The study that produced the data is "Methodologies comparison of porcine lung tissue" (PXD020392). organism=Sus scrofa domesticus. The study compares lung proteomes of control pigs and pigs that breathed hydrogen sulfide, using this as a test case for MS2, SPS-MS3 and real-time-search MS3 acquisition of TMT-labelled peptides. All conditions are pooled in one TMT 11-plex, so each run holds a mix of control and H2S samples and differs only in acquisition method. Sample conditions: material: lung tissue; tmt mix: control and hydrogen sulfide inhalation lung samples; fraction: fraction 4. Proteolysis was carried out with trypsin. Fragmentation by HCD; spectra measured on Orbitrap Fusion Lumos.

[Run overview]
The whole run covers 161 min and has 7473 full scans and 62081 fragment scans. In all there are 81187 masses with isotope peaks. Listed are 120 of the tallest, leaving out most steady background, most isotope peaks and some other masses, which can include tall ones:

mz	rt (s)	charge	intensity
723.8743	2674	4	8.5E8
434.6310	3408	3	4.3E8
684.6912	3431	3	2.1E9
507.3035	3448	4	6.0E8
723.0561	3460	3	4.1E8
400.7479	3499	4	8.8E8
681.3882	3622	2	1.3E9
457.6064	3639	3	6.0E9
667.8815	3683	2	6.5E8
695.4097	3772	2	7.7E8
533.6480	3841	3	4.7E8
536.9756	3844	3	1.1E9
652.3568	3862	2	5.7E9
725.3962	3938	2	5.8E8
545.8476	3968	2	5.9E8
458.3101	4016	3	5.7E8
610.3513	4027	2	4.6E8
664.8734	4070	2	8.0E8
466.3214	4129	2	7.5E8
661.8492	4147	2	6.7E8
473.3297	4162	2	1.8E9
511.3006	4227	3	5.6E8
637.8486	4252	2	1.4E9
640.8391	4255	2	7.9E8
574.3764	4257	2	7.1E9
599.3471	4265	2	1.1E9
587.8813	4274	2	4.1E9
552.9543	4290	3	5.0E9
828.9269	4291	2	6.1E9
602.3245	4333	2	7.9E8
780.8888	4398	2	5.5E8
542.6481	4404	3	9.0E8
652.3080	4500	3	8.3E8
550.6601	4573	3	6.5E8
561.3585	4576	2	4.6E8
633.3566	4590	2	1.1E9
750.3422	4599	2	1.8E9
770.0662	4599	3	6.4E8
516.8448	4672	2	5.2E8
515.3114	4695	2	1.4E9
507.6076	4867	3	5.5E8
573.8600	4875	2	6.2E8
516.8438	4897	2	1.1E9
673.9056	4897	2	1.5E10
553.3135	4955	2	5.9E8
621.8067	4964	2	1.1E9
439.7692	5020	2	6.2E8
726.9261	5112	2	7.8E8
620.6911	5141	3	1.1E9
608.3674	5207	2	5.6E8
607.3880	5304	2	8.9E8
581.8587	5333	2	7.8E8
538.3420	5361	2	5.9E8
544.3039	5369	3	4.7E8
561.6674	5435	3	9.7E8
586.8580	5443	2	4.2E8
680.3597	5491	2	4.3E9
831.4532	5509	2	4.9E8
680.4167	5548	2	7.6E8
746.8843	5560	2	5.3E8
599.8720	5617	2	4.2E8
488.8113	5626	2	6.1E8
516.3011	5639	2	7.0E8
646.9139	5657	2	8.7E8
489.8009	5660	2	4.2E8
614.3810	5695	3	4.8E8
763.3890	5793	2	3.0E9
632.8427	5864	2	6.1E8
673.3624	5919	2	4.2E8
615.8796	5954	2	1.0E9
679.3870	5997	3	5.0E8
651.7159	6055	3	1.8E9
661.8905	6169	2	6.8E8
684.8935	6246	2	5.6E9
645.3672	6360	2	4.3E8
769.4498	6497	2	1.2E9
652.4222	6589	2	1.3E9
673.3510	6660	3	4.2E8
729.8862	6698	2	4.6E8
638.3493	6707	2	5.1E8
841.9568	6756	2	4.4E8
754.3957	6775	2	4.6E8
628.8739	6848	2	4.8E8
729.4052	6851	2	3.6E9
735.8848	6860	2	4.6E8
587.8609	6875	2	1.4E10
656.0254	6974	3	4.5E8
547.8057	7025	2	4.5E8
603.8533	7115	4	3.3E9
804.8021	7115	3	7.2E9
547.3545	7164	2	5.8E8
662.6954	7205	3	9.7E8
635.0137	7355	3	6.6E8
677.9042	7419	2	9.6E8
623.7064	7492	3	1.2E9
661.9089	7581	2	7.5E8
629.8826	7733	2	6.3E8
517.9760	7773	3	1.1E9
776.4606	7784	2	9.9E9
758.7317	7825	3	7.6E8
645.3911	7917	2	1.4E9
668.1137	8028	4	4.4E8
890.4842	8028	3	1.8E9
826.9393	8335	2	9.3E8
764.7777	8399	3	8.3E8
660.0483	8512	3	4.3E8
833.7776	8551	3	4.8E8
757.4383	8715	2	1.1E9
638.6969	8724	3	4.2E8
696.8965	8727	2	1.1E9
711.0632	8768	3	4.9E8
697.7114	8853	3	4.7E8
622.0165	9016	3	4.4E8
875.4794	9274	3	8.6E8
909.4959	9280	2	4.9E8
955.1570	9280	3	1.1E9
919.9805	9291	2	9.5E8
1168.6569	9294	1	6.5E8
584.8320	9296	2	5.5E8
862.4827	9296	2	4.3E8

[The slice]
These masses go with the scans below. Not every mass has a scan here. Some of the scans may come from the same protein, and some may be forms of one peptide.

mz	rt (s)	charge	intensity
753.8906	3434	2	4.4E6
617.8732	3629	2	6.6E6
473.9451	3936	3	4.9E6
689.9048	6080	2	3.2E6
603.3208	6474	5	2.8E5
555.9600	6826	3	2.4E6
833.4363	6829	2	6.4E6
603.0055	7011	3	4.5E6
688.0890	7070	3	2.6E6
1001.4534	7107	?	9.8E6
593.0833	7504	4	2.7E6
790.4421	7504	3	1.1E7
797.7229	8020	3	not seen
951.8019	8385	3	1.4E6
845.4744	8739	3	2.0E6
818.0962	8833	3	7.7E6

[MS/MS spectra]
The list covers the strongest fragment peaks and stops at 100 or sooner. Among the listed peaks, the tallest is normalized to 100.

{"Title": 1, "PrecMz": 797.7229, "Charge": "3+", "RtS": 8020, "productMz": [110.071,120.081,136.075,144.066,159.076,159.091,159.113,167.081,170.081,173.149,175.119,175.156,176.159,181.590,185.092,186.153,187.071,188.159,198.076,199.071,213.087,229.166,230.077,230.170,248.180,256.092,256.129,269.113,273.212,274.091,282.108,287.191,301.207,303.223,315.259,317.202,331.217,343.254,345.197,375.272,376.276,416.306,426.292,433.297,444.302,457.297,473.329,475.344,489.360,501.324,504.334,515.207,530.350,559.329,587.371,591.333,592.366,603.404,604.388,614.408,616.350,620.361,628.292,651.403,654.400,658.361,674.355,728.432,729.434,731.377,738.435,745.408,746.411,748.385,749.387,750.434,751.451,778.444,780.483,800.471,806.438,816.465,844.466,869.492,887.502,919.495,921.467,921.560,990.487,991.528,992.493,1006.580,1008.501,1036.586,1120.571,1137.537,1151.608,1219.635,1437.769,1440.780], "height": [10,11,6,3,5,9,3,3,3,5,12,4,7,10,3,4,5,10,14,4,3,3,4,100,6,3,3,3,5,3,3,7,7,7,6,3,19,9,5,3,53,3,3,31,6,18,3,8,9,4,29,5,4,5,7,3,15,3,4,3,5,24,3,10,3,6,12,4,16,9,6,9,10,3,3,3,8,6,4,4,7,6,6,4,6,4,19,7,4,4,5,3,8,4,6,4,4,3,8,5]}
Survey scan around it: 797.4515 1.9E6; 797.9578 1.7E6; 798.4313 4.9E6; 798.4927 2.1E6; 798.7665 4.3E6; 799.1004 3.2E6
Annotated peaks:
120.081 immonium F
136.075 immonium Y
159.091 immonium W
230.170 whole tag
315.259 a1
343.254 b1
376.276 y1
433.297 y2
457.297 b2
504.334 y3
592.366 a3
620.361 b3
651.403 y4
738.435 y5
778.444 a4
806.438 b4
921.467 b5
990.487 b6-18
1008.501 b6
1137.537 b7
Peptide matches:
* [+229.1629]-INYWDSETGENDSFAGK[+229.1629] | 0.99
Source protein: WD repeat-containing protein 1 (WDR1, A0A4X1SGI0)

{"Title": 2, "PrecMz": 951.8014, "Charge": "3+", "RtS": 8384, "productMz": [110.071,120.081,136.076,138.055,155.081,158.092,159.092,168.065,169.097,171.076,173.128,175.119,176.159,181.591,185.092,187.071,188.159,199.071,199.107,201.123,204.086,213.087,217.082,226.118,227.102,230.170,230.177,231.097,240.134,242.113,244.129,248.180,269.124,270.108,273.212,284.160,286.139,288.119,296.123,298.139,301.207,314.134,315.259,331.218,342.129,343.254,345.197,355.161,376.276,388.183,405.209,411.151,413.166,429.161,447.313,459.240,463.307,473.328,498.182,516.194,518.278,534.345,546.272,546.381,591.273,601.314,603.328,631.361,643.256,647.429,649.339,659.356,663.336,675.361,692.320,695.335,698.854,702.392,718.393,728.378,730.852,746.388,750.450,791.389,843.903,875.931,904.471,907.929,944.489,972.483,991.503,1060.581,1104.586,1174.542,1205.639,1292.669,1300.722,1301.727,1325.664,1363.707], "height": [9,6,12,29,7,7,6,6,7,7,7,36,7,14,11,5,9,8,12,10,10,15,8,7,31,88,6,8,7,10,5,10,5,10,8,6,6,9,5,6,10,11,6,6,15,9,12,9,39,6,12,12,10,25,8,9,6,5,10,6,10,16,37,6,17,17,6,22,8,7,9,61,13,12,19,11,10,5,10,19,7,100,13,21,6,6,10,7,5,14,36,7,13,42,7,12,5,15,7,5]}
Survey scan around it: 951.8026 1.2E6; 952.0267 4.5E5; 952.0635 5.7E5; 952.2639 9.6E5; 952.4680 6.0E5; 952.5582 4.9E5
Annotated peaks:
158.092 y1-17
175.119 y1
230.170 whole tag
270.108 int DTA-18
288.119 int DTA
296.123 int SPE-18
314.134 int SPE
345.197 b1
388.183 y3-17
405.209 y3
429.161 int PESD
459.240 b2
518.278 a3
546.272 b3
591.273 y5
603.328 y11^2
631.361 a4
643.256 int PESDVD
659.356 b4
692.320 y6
718.393 a5
728.378 b5-18
746.388 b5
791.389 y7
904.471 y8
944.489 a7
972.483 b7
991.503 y9
1104.586 y10
1174.542 b9
1205.639 y11
1292.669 y12
1363.707 y13
Peptide matches:
* [+229.1629]-DNSISPESDVDTASTISLVTGETER selected as M+1 | 0.99
Source protein: Centrosomal protein of 170 kDa (CEP170, A0A8D1ICK7)

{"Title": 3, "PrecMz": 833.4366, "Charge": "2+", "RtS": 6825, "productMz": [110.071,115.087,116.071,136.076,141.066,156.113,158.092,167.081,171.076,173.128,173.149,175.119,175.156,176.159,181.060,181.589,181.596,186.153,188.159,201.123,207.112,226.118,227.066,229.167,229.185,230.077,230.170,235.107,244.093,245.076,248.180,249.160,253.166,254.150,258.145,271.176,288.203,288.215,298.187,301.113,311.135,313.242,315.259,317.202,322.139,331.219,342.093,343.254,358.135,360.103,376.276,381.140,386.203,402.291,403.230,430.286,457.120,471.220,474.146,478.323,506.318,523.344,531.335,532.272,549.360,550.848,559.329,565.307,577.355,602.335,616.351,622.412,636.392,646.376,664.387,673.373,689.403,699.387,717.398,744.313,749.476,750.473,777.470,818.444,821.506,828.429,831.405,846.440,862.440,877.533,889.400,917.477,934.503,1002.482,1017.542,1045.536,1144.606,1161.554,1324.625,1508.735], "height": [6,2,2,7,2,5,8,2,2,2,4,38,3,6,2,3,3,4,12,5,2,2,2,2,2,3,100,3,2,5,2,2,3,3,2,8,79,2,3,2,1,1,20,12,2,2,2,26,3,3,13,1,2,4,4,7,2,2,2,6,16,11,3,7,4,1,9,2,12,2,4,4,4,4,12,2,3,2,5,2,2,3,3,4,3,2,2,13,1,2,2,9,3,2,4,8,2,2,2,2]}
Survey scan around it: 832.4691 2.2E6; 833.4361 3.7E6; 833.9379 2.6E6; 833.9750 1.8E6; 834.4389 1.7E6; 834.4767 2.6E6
Annotated peaks:
136.076 immonium Y
158.092 y1-17
173.128 int SL-28
175.119 y1
201.123 int SL
207.112 int YA-28
227.066 int DE-18
230.077 int ND
230.170 whole tag
235.107 int YA
245.076 int DE
258.145 int SLG
271.176 y2-17
288.203 y2
301.113 int AND
315.259 a1
322.139 int YAS
342.093 int DED-18
343.254 b1
358.135 int GAND
360.103 int DED
386.203 y3-17
403.230 y3
474.146 int NDED
478.323 a2
506.318 b2
532.272 y4
549.360 a3
577.355 b3
636.392 a4
646.376 b4-18
664.387 b4
744.313 y6-17
749.476 a5
777.470 b5
889.400 y8
1002.482 y9
Peptide matches:
* [+229.1629]-LYASLGANDEDIR | 0.99
Source protein: Armadillo repeat-containing protein 8 (A0A480Y470)
Further peaks fit a co-eluting peptide: [+229.1629]-SLEGTEAQVFK[+229.1629]/2 at m/z 833.98, with y1 376.276, b2 430.286, y2 523.344, b3 559.329, b4 616.351, y3 622.412, b5 717.398, y4 750.473, y5 821.506, b6 846.440, b7 917.477, b8 1045.536, b9 1144.606

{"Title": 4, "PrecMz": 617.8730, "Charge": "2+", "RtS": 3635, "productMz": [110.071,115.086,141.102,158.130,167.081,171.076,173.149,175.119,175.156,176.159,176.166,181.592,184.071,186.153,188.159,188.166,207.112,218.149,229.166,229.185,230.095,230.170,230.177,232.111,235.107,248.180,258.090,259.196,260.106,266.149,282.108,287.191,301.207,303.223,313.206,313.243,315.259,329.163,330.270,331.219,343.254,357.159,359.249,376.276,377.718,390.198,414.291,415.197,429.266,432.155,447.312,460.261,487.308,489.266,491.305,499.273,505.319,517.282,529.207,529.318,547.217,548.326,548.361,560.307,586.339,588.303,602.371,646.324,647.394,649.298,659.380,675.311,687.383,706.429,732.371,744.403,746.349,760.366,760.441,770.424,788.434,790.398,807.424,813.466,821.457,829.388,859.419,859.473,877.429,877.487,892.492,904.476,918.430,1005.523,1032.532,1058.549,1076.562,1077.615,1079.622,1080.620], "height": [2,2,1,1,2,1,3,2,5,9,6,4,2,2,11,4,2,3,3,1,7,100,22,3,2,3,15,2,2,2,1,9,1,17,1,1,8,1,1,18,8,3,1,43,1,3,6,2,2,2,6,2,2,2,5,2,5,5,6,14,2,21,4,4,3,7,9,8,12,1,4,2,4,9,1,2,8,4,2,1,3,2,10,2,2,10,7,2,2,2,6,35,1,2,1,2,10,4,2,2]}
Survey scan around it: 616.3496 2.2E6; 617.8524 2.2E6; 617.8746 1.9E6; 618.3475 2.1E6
Annotated peaks:
230.170 whole tag
315.259 a1
343.254 b1
359.249 y1-17
376.276 y1
414.291 b2
447.312 y2
529.318 b3
548.361 y3
586.339 b4
687.383 b5
706.429 y5
760.441 a6
770.424 b6-18
788.434 b6
821.457 y6
859.473 b7
892.492 y7
Peptide matches:
* [+229.1629]-IADGTTAK[+229.1629] | 0.99
Source protein: Armadillo repeat-containing protein 8 (A0A480Y470)

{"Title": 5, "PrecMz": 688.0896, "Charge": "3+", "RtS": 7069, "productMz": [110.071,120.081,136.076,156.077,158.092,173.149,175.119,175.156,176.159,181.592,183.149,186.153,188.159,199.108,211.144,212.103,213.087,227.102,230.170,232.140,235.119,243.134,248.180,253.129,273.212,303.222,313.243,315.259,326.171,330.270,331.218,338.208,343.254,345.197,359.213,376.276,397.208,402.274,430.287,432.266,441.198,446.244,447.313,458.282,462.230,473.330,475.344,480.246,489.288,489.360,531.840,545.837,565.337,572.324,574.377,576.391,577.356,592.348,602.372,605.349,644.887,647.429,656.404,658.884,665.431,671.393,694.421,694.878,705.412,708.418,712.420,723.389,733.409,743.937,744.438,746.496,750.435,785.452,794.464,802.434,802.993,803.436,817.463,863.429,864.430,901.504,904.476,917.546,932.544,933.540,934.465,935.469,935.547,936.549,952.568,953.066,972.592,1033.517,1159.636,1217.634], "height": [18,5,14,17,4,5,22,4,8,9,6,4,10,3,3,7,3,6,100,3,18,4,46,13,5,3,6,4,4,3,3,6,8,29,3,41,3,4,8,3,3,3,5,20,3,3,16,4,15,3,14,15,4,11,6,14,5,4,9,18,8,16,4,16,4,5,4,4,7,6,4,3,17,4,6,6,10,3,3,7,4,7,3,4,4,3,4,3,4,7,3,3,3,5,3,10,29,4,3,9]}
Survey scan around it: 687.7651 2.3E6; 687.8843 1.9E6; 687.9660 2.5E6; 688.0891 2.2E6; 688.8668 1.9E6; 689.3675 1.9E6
Annotated peaks:
120.081 immonium F
230.170 whole tag
326.171 int PEV
345.197 b1
376.276 y1
397.208 int PEVA
430.287 a2
458.282 b2
475.344 y2
545.837 b5^2
576.391 y3
577.356 a3
605.349 b3
647.429 y4
658.884 b7^2
665.431 y8^2
705.412 a4
708.418 b8^2
712.420 int QK[+229.1629]PE
733.409 b4
743.937 b9^2
744.438 b9^2+i
746.496 y5
785.452 b10-18^2
794.464 b10^2
802.993 y10^2
972.592 y7
Peptide matches:
* [+229.1629]-DLFQK[+229.1629]PEVATVK[+229.1629] | 0.99
Source protein: Heat shock 70 kDa protein 12A (A0A480MBU5)

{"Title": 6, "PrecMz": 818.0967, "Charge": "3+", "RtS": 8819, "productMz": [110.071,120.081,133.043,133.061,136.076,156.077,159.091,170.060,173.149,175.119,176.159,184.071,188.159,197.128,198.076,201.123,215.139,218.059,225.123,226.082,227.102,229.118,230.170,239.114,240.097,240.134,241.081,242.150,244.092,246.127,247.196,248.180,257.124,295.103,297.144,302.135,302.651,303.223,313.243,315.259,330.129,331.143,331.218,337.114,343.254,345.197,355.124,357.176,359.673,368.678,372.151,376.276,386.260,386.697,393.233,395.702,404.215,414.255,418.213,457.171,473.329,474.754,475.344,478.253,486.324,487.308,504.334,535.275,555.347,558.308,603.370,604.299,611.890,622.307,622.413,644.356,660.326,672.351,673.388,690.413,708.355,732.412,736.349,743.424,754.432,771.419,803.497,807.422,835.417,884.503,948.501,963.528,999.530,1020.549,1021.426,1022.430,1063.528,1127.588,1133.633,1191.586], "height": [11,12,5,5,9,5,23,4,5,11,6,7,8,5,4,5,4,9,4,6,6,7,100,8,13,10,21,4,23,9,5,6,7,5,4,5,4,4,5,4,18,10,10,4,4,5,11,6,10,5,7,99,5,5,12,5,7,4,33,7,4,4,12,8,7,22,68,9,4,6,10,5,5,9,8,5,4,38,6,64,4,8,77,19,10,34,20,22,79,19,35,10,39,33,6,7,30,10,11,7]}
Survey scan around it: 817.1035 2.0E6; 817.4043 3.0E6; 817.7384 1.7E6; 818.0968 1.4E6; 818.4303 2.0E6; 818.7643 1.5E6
Annotated peaks:
133.043 immonium C(cam)
159.091 immonium W
201.123 int LD-28
218.059 int GC[+57.0215]
229.118 int LD
230.170 whole tag
242.150 int QL
244.092 int DQ
257.124 int QQ
303.223 a1
331.143 int LGC[+57.0215]
331.218 b1
357.176 int LDQ
372.151 int DQQ
376.276 y1
414.255 b2-64
478.253 b2
486.324 y2-18
487.308 y2-17
504.334 y2
535.275 b3
558.308 b4-64
604.299 b4-18
622.307 b4
672.351 b5-64
673.388 y3-17
690.413 y3
708.355 a5
736.349 b5
771.419 b6-64
803.497 y4
807.422 a6
835.417 b6
884.503 b7-64
948.501 b7
963.528 y5
999.530 b8-64
1020.549 y6
1063.528 b8
1127.588 b9-64
1133.633 y7
1191.586 b9
Peptide matches:
* [+229.1629]-TM[+15.9949]GSNVLDQQLGC[+57.0215]LWQK[+229.1629] | 0.99
Source protein: WD repeat-containing protein 1 (WDR1, A0A4X1SGI0)

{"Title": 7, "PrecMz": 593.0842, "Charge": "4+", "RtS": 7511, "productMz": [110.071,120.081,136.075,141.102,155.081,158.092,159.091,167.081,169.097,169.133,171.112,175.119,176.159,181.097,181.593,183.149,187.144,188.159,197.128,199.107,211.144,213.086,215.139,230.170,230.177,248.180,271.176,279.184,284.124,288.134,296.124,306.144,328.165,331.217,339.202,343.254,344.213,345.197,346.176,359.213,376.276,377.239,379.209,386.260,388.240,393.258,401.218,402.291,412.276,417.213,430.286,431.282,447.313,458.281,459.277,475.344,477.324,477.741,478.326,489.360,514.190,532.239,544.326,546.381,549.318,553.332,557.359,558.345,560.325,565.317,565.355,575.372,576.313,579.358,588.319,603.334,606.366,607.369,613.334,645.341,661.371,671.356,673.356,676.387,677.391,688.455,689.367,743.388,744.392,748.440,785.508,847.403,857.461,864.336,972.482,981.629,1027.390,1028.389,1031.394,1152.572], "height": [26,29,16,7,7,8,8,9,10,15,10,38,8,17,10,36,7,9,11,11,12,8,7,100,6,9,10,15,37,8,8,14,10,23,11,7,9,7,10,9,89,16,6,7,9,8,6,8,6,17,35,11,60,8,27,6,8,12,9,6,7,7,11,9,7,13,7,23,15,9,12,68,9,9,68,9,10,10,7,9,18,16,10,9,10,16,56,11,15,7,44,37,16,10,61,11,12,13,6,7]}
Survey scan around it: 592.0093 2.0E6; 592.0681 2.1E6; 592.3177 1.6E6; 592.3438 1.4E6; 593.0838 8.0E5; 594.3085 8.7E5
Annotated peaks:
120.081 immonium F
141.102 int PA-28
169.097 int PA
169.133 int PV-28
171.112 int TP-28
181.097 int TP-18
183.149 int PI-28
197.128 int PV
199.107 int TP
211.144 int PI
213.086 int DP
230.170 whole tag
284.124 int PAD
328.165 int PTF-18
331.217 b1
339.202 int PIQ
346.176 int PTF
376.276 y1
388.240 b2
393.258 y5^2
417.213 int PTFA
430.286 y2-17
431.282 a3
447.313 y2
459.277 b3
557.359 y3-18
558.345 y3-17
560.325 a4
575.372 y3
588.319 b4
613.334 int PTFAPV
661.371 a5
671.356 b5-18
688.455 y4
689.367 b5
785.508 y5
857.461 b7
972.482 b8
981.629 y7
1152.572 b10-18
Peptide matches:
* [+229.1629]-TGAETPADPTFAPVPIQAK[+229.1629] | 0.99
Source protein: Angiotensinogen (A0A8D1T6P0)

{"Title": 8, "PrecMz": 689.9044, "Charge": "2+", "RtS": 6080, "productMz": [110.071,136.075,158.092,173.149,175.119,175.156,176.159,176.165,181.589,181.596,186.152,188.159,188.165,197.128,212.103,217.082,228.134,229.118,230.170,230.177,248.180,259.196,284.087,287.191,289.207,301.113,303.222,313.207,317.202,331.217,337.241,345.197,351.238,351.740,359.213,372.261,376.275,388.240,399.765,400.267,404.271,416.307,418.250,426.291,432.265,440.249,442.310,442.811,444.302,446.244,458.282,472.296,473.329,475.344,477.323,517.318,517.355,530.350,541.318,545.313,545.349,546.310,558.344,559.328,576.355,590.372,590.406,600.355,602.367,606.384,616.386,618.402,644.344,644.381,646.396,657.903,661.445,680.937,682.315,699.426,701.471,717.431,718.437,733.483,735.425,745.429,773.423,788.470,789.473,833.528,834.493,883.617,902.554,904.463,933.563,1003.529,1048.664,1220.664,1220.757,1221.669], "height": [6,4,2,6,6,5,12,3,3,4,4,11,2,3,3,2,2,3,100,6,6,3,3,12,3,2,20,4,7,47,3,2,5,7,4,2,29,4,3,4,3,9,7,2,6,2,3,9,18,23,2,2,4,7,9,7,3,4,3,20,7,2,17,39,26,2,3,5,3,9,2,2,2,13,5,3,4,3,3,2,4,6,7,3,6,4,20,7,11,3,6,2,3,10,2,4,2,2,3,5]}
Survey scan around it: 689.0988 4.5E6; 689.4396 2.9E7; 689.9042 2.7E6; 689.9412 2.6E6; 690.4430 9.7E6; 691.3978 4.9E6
Annotated peaks:
230.170 whole tag
289.207 a1
317.202 b1
359.213 y4-18^2
376.275 y1
418.250 a2
446.244 b2
458.282 y6-18^2
475.344 y2
517.318 a3
545.313 b3
606.384 y3
616.386 a4
644.381 b4
735.425 y4
745.429 a5
773.423 b5
834.493 y5
904.463 b6
933.563 y6
1003.529 b7
Peptide matches:
* [+229.1629]-SEVVEMVK[+229.1629] | 0.99
Source protein: Phospholipid-transporting ATPase (A0A4X1ULL3)

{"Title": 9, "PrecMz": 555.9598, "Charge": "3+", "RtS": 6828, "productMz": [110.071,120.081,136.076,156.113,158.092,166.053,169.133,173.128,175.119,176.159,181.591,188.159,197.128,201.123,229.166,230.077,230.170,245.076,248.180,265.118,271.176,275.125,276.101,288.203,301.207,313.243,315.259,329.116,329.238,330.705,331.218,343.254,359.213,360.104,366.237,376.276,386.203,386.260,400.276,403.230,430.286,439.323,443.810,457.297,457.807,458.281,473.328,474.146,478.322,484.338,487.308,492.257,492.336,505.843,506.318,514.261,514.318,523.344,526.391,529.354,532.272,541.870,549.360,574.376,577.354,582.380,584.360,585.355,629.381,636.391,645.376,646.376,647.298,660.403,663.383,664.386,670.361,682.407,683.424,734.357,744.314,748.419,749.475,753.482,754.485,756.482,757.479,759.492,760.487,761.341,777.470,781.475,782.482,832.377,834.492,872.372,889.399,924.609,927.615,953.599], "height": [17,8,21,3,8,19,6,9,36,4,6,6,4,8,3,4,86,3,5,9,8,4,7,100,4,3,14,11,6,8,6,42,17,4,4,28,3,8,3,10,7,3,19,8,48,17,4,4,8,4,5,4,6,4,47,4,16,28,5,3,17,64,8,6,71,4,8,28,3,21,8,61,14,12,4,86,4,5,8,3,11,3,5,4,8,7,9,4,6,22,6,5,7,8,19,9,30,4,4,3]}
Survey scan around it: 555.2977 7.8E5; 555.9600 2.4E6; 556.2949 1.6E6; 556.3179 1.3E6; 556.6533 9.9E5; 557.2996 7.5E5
Same neutral mass as scan 3, in a different charge state and at about the same time. Shared peaks include scan 3's b3, b4, b5, y1, y2, y3, y4 and y8.
Annotated peaks:
136.076 immonium Y
158.092 y1-17
173.128 int SL-28
175.119 y1
201.123 int SL
230.077 int ND
230.170 whole tag
245.076 int DE
271.176 y2-17
288.203 y2
315.259 a1
343.254 b1
360.104 int DED
386.203 y3-17
403.230 y3
474.146 int NDED
478.322 a2
506.318 b2
514.261 y4-18
532.272 y4
549.360 a3
577.354 b3
636.391 a4
646.376 b4-18
647.298 y5
664.386 b4
744.314 y6-17
749.475 a5
761.341 y6
777.470 b5
832.377 y7
834.492 b6
872.372 y8-17
889.399 y8
Peptide matches:
* [+229.1629]-LYASLGANDEDIR | 0.99
Source protein: Armadillo repeat-containing protein 8 (A0A480Y470)

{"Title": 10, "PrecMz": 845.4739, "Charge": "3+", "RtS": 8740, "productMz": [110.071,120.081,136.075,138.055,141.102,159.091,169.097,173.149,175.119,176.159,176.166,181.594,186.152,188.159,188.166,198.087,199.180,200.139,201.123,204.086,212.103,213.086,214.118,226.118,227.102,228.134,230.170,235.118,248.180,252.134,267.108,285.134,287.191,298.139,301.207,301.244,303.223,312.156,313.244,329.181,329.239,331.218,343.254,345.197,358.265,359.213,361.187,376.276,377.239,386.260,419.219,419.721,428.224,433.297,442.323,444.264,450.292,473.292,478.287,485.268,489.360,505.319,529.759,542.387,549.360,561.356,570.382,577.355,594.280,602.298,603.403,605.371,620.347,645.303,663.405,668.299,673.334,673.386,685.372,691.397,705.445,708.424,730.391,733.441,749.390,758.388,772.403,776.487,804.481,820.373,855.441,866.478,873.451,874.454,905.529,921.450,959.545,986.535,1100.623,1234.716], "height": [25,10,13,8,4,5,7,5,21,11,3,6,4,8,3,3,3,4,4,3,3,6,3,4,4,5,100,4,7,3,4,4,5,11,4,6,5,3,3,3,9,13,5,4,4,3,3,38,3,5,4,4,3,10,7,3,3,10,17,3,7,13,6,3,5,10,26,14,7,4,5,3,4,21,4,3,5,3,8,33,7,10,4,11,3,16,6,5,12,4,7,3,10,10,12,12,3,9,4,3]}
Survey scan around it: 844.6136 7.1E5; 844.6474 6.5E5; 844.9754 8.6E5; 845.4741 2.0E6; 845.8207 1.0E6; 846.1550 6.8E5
Annotated peaks:
110.071 immonium H
120.081 immonium F
136.075 immonium Y
230.170 whole tag
287.191 b1
329.181 int LNT
358.265 a2
376.276 y1
386.260 b2
433.297 y2
473.292 b3
561.356 y3
685.372 b5
691.397 y4-17
708.424 y4
772.403 b6
855.441 b7-18
873.451 b7
874.454 b7+i
986.535 b8
Peptide matches:
* [+229.1629]-GVSPDSTLLLNTYVHFQGK[+229.1629] | 0.99
Source protein: Angiotensinogen (A0A8D1T6P0)

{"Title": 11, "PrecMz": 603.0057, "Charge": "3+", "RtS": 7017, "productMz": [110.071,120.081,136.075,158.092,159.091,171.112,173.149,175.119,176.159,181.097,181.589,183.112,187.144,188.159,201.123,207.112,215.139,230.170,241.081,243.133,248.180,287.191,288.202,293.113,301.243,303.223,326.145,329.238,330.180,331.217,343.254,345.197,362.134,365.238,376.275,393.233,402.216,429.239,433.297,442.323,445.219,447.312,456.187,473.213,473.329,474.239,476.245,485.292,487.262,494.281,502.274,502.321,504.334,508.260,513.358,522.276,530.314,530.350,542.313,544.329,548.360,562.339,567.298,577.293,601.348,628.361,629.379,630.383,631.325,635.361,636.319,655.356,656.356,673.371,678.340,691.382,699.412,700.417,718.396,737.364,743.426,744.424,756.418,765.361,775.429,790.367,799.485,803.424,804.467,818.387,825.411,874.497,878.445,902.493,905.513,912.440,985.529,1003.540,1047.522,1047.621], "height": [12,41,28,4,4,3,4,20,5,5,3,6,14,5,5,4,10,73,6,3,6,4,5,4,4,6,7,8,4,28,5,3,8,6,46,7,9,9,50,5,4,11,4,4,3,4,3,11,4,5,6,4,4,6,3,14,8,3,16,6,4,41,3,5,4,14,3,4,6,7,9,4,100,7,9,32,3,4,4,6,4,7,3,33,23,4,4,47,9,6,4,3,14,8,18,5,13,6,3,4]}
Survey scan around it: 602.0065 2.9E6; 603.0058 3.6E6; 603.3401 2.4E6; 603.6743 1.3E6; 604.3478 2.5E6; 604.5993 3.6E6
Annotated peaks:
120.081 immonium F
183.112 int VT-18
187.144 int TL-28
201.123 int VT
215.139 int TL
230.170 whole tag
243.133 int LE
303.223 a1
326.145 int PGGN
331.217 b1
376.275 y1
433.297 y2
473.213 int PGGNF
485.292 b3
494.281 y7-17^2
542.313 b4
544.329 y3-18
562.339 y3
628.361 a5
656.356 b5
673.371 y4-18
691.382 y4
775.429 a6
803.424 b6
804.467 y5
874.497 a7
902.493 b7
905.513 y6
985.529 b8-18
1003.540 b8
Peptide matches:
* [+229.1629]-TPGGNFVTLEEGK[+229.1629] | 0.99
Source protein: Nicotinamide phosphoribosyltransferase (NAMPT, Q52I78)

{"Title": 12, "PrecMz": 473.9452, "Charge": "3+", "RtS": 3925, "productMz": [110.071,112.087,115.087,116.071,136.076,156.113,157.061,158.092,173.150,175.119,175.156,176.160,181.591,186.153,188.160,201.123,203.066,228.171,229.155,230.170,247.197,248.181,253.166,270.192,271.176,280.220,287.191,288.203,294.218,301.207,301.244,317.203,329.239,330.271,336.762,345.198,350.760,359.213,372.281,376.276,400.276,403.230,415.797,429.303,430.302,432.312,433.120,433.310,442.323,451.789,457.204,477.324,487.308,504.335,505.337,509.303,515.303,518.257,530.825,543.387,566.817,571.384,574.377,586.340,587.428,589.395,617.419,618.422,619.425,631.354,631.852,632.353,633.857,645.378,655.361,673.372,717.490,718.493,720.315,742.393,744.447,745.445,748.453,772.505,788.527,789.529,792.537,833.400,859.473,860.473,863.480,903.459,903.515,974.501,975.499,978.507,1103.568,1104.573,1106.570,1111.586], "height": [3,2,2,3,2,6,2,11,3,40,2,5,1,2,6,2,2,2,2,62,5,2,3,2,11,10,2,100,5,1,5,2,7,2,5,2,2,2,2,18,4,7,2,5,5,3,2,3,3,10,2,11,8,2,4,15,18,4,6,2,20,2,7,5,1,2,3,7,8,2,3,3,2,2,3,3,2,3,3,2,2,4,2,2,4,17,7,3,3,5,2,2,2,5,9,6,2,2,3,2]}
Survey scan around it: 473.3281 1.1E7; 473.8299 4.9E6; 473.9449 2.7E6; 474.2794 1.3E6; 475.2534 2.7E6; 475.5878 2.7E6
Annotated peaks:
112.087 immonium R-17
158.092 y1-17
175.119 y1
230.170 whole tag
270.192 y2-18
271.176 y2-17
288.203 y2
294.218 b1^2
350.760 b2^2
403.230 y3
433.120 int SDDD
451.789 b4^2
509.303 b5^2
518.257 y4
566.817 b6^2
587.428 b1
720.315 y6
833.400 y7
Peptide matches:
* [+229.1629]-K[+229.1629]ISDDDLR | 0.99
Source protein: Angiotensinogen (A0A8D1T6P0)
Further peaks fit a co-eluting peptide: [+229.1629]-GLDASSSPTK[+229.1629]/3 at m/z 474.27, with y1 376.276, b2 400.276, y2 477.324, b3 515.303, y3 574.377, b4 586.340, b5 673.372

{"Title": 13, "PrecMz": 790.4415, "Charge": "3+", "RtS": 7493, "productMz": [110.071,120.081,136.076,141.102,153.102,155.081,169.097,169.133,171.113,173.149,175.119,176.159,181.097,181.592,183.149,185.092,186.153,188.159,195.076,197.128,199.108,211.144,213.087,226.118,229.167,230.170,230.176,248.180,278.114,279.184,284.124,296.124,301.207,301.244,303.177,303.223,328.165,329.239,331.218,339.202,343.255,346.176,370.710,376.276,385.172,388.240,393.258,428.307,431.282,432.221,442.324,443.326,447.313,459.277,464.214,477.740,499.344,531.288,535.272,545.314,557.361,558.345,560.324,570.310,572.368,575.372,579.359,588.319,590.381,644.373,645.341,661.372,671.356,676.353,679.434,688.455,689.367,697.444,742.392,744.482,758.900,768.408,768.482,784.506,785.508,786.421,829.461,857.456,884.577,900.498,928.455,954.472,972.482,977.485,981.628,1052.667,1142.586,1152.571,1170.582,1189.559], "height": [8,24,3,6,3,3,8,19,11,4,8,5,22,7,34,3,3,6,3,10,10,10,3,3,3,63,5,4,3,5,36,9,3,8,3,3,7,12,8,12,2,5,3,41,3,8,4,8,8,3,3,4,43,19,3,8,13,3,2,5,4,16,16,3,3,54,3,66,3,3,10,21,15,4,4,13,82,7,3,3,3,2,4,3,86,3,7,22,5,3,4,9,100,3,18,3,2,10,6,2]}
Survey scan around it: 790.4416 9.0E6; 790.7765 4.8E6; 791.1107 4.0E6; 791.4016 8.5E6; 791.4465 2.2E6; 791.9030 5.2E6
The same neutral mass as scan 7, in a different charge state and at about the same time. Recurring here: scan 7's b8, y1, y2, y3, y4, y5, y5^2 and y7.
Annotated peaks:
120.081 immonium F
141.102 int PA-28
169.097 int PA
169.133 int PV-28
171.113 int TP-28
181.097 int TP-18
183.149 int PI-28
185.092 int DP-28
197.128 int PV
199.108 int TP
211.144 int PI
213.087 int DP
230.170 whole tag
284.124 int PAD
303.223 a1
328.165 int PTF-18
331.218 b1
339.202 int PIQ
346.176 int PTF
376.276 y1
385.172 int TPAD
388.240 b2
393.258 y5^2
431.282 a3
447.313 y2
459.277 b3
557.361 y3-18
558.345 y3-17
560.324 a4
570.310 b4-18
575.372 y3
588.319 b4
661.372 a5
671.356 b5-18
688.455 y4
689.367 b5
768.408 b6-18
768.482 y5-17
785.508 y5
786.421 b6
829.461 a7
857.456 b7
884.577 y6
954.472 b8-18
972.482 b8
981.628 y7
1052.667 y8
1142.586 a10
1152.571 b10-18
1170.582 b10
Peptide matches:
* [+229.1629]-TGAETPADPTFAPVPIQAK[+229.1629] | 0.99
Source protein: Angiotensinogen (A0A8D1T6P0)

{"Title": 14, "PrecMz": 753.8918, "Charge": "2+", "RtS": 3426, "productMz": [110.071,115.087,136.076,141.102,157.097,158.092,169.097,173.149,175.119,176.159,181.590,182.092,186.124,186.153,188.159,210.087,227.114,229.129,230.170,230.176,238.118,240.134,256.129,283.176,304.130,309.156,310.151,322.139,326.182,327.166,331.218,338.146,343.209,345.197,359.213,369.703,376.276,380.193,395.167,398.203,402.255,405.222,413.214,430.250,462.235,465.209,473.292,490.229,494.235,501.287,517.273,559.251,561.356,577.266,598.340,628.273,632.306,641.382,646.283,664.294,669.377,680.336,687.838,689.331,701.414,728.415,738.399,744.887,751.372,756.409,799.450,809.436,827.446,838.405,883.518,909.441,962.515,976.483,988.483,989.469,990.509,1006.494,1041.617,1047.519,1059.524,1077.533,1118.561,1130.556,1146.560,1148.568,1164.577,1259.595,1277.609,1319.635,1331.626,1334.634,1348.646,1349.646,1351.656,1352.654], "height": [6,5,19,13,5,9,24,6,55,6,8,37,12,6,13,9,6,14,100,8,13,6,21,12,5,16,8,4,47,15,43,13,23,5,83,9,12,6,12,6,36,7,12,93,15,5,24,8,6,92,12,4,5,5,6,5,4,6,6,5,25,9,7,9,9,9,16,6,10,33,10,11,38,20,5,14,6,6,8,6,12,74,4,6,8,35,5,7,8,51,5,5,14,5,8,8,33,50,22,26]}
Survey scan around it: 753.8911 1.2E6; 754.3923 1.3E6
Annotated peaks:
136.076 immonium Y
141.102 int AP-28
158.092 y1-17
169.097 int AP
175.119 y1
229.129 y2-17
230.170 whole tag
238.118 int PAS-18
240.134 int AAP
256.129 int PAS
304.130 int SAY-18
322.139 int SAY
326.182 y3-17
327.166 int APAS
331.218 a1
343.209 y3
359.213 b1
402.255 a2
413.214 y4-17
430.250 b2
473.292 a3
490.229 int PASAY
501.287 b3
517.273 y5
577.266 int PASAYS
598.340 b4
641.382 a5
669.377 b5
680.336 y6
728.415 a6
738.399 b6-18
744.887 parent-18^2
751.372 y7
756.409 b6
799.450 a7
809.436 b7-18
827.446 b7
838.405 y8
909.441 y9
962.515 a8
988.483 y10-18
989.469 y10-17
990.509 b8
1006.494 y10
1059.524 b9-18
1077.533 b9
1130.556 y12-18
1146.560 b10-18
1148.568 y12
1164.577 b10
Peptide matches:
* [+229.1629]-EAAPASAYSSPAR | 0.99
Source protein: Heat shock 70 kDa protein 12A (A0A480MBU5)

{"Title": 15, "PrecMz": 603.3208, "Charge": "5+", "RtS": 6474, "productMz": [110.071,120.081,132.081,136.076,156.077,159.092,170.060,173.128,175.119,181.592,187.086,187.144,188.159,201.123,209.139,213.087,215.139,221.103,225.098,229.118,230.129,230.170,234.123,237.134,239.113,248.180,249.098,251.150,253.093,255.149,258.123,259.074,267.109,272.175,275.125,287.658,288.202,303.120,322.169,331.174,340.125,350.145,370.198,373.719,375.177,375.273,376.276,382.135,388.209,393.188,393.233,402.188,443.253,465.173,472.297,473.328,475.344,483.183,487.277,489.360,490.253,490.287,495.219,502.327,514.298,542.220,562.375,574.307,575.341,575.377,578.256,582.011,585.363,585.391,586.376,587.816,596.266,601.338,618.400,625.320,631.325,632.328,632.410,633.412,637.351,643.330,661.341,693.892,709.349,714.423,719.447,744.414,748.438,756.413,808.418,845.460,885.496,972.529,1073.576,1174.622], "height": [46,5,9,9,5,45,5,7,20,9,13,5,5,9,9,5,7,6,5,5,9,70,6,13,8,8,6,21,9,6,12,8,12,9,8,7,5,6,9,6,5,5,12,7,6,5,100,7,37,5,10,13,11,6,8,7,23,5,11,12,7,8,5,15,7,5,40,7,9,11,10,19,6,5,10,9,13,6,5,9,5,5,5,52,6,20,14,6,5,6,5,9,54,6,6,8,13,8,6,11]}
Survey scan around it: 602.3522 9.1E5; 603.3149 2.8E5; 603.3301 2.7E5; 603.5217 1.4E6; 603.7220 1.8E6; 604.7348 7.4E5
Annotated peaks:
110.071 immonium H
159.092 immonium W
173.128 int SL-28
187.144 int TL-28
201.123 int SL
209.139 int HV-28
215.139 int TL
221.103 int HT-18
225.098 int SH
229.118 int LD
230.129 int AW-28
230.170 whole tag
237.134 int HV
239.113 int HT
249.098 int EH-18
251.150 b2
253.093 int HD
258.123 int AW
267.109 int EH
275.125 int HH
287.658 b5^2
322.169 b6-18^2
331.174 b6^2
340.125 int SHD
370.198 b3-18
376.276 y1
382.135 int DEH
388.209 b3
443.253 y6^2
475.344 y2
483.183 int DEHT
487.277 b4
495.219 int LDEH
562.375 y3
574.307 b5
587.816 y9^2
633.412 y4
637.351 y10^2
643.330 b6-18
661.341 b6
693.892 y11^2
744.414 y12^2
748.438 y5
756.413 b7-18
845.460 b8
885.496 y6
972.529 y7
1073.576 y8
1174.622 y9
Peptide matches:
* LHHVSSLAWLDEHTLVTTSHDASVK[+229.1629] | 0.99
Source protein: WD repeat-containing protein 1 (WDR1, A0A4X1SGI0)

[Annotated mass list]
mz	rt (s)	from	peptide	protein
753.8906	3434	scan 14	[+229.1629]-EAAPASAYSSPAR	Heat shock 70 kDa protein 12A (A0A480MBU5)
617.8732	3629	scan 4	[+229.1629]-IADGTTAK[+229.1629]	Armadillo repeat-containing protein 8 (A0A480Y470)
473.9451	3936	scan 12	[+229.1629]-K[+229.1629]ISDDDLR	Angiotensinogen (A0A8D1T6P0)
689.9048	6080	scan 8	[+229.1629]-SEVVEMVK[+229.1629]	Phospholipid-transporting ATPase (A0A4X1ULL3)
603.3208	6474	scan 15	LHHVSSLAWLDEHTLVTTSHDASVK[+229.1629]	WDR1
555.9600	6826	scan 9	[+229.1629]-LYASLGANDEDIR	Armadillo repeat-containing protein 8 (A0A480Y470)
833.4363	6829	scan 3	[+229.1629]-LYASLGANDEDIR	Armadillo repeat-containing protein 8 (A0A480Y470)
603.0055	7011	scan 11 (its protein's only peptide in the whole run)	[+229.1629]-TPGGNFVTLEEGK[+229.1629]	NAMPT (rests on one peptide)
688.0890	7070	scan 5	[+229.1629]-DLFQK[+229.1629]PEVATVK[+229.1629]	Heat shock 70 kDa protein 12A (A0A480MBU5)
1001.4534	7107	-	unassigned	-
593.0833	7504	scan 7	[+229.1629]-TGAETPADPTFAPVPIQAK[+229.1629]	Angiotensinogen (A0A8D1T6P0)
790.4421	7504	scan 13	[+229.1629]-TGAETPADPTFAPVPIQAK[+229.1629]	Angiotensinogen (A0A8D1T6P0)
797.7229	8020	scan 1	[+229.1629]-INYWDSETGENDSFAGK[+229.1629]	WDR1
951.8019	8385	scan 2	[+229.1629]-DNSISPESDVDTASTISLVTGETER selected as M+1	CEP170
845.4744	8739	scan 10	[+229.1629]-GVSPDSTLLLNTYVHFQGK[+229.1629]	Angiotensinogen (A0A8D1T6P0)
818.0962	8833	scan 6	[+229.1629]-TM[+15.9949]GSNVLDQQLGC[+57.0215]LWQK[+229.1629]	WDR1

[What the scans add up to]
- Scans 1, 6 and 15: 3 peptides of WD repeat-containing protein 1 (WDR1, A0A4X1SGI0). These scans cover residues 273-289, 346-362 and 576-600 of its 606 residues.
- Scans 3, 4 and 9: 2 peptides of Armadillo repeat-containing protein 8 (A0A480Y470). These scans cover residues 364-376 and 583-590 of its 673 residues.
- Scans 5 and 14: 2 peptides of Heat shock 70 kDa protein 12A (A0A480MBU5). These scans cover residues 15-27 and 465-476 of its 675 residues.
- Scans 7, 10, 12 and 13: 3 peptides of Angiotensinogen (A0A8D1T6P0). These scans cover residues 48-66, 259-277 and 402-409 of its 531 residues.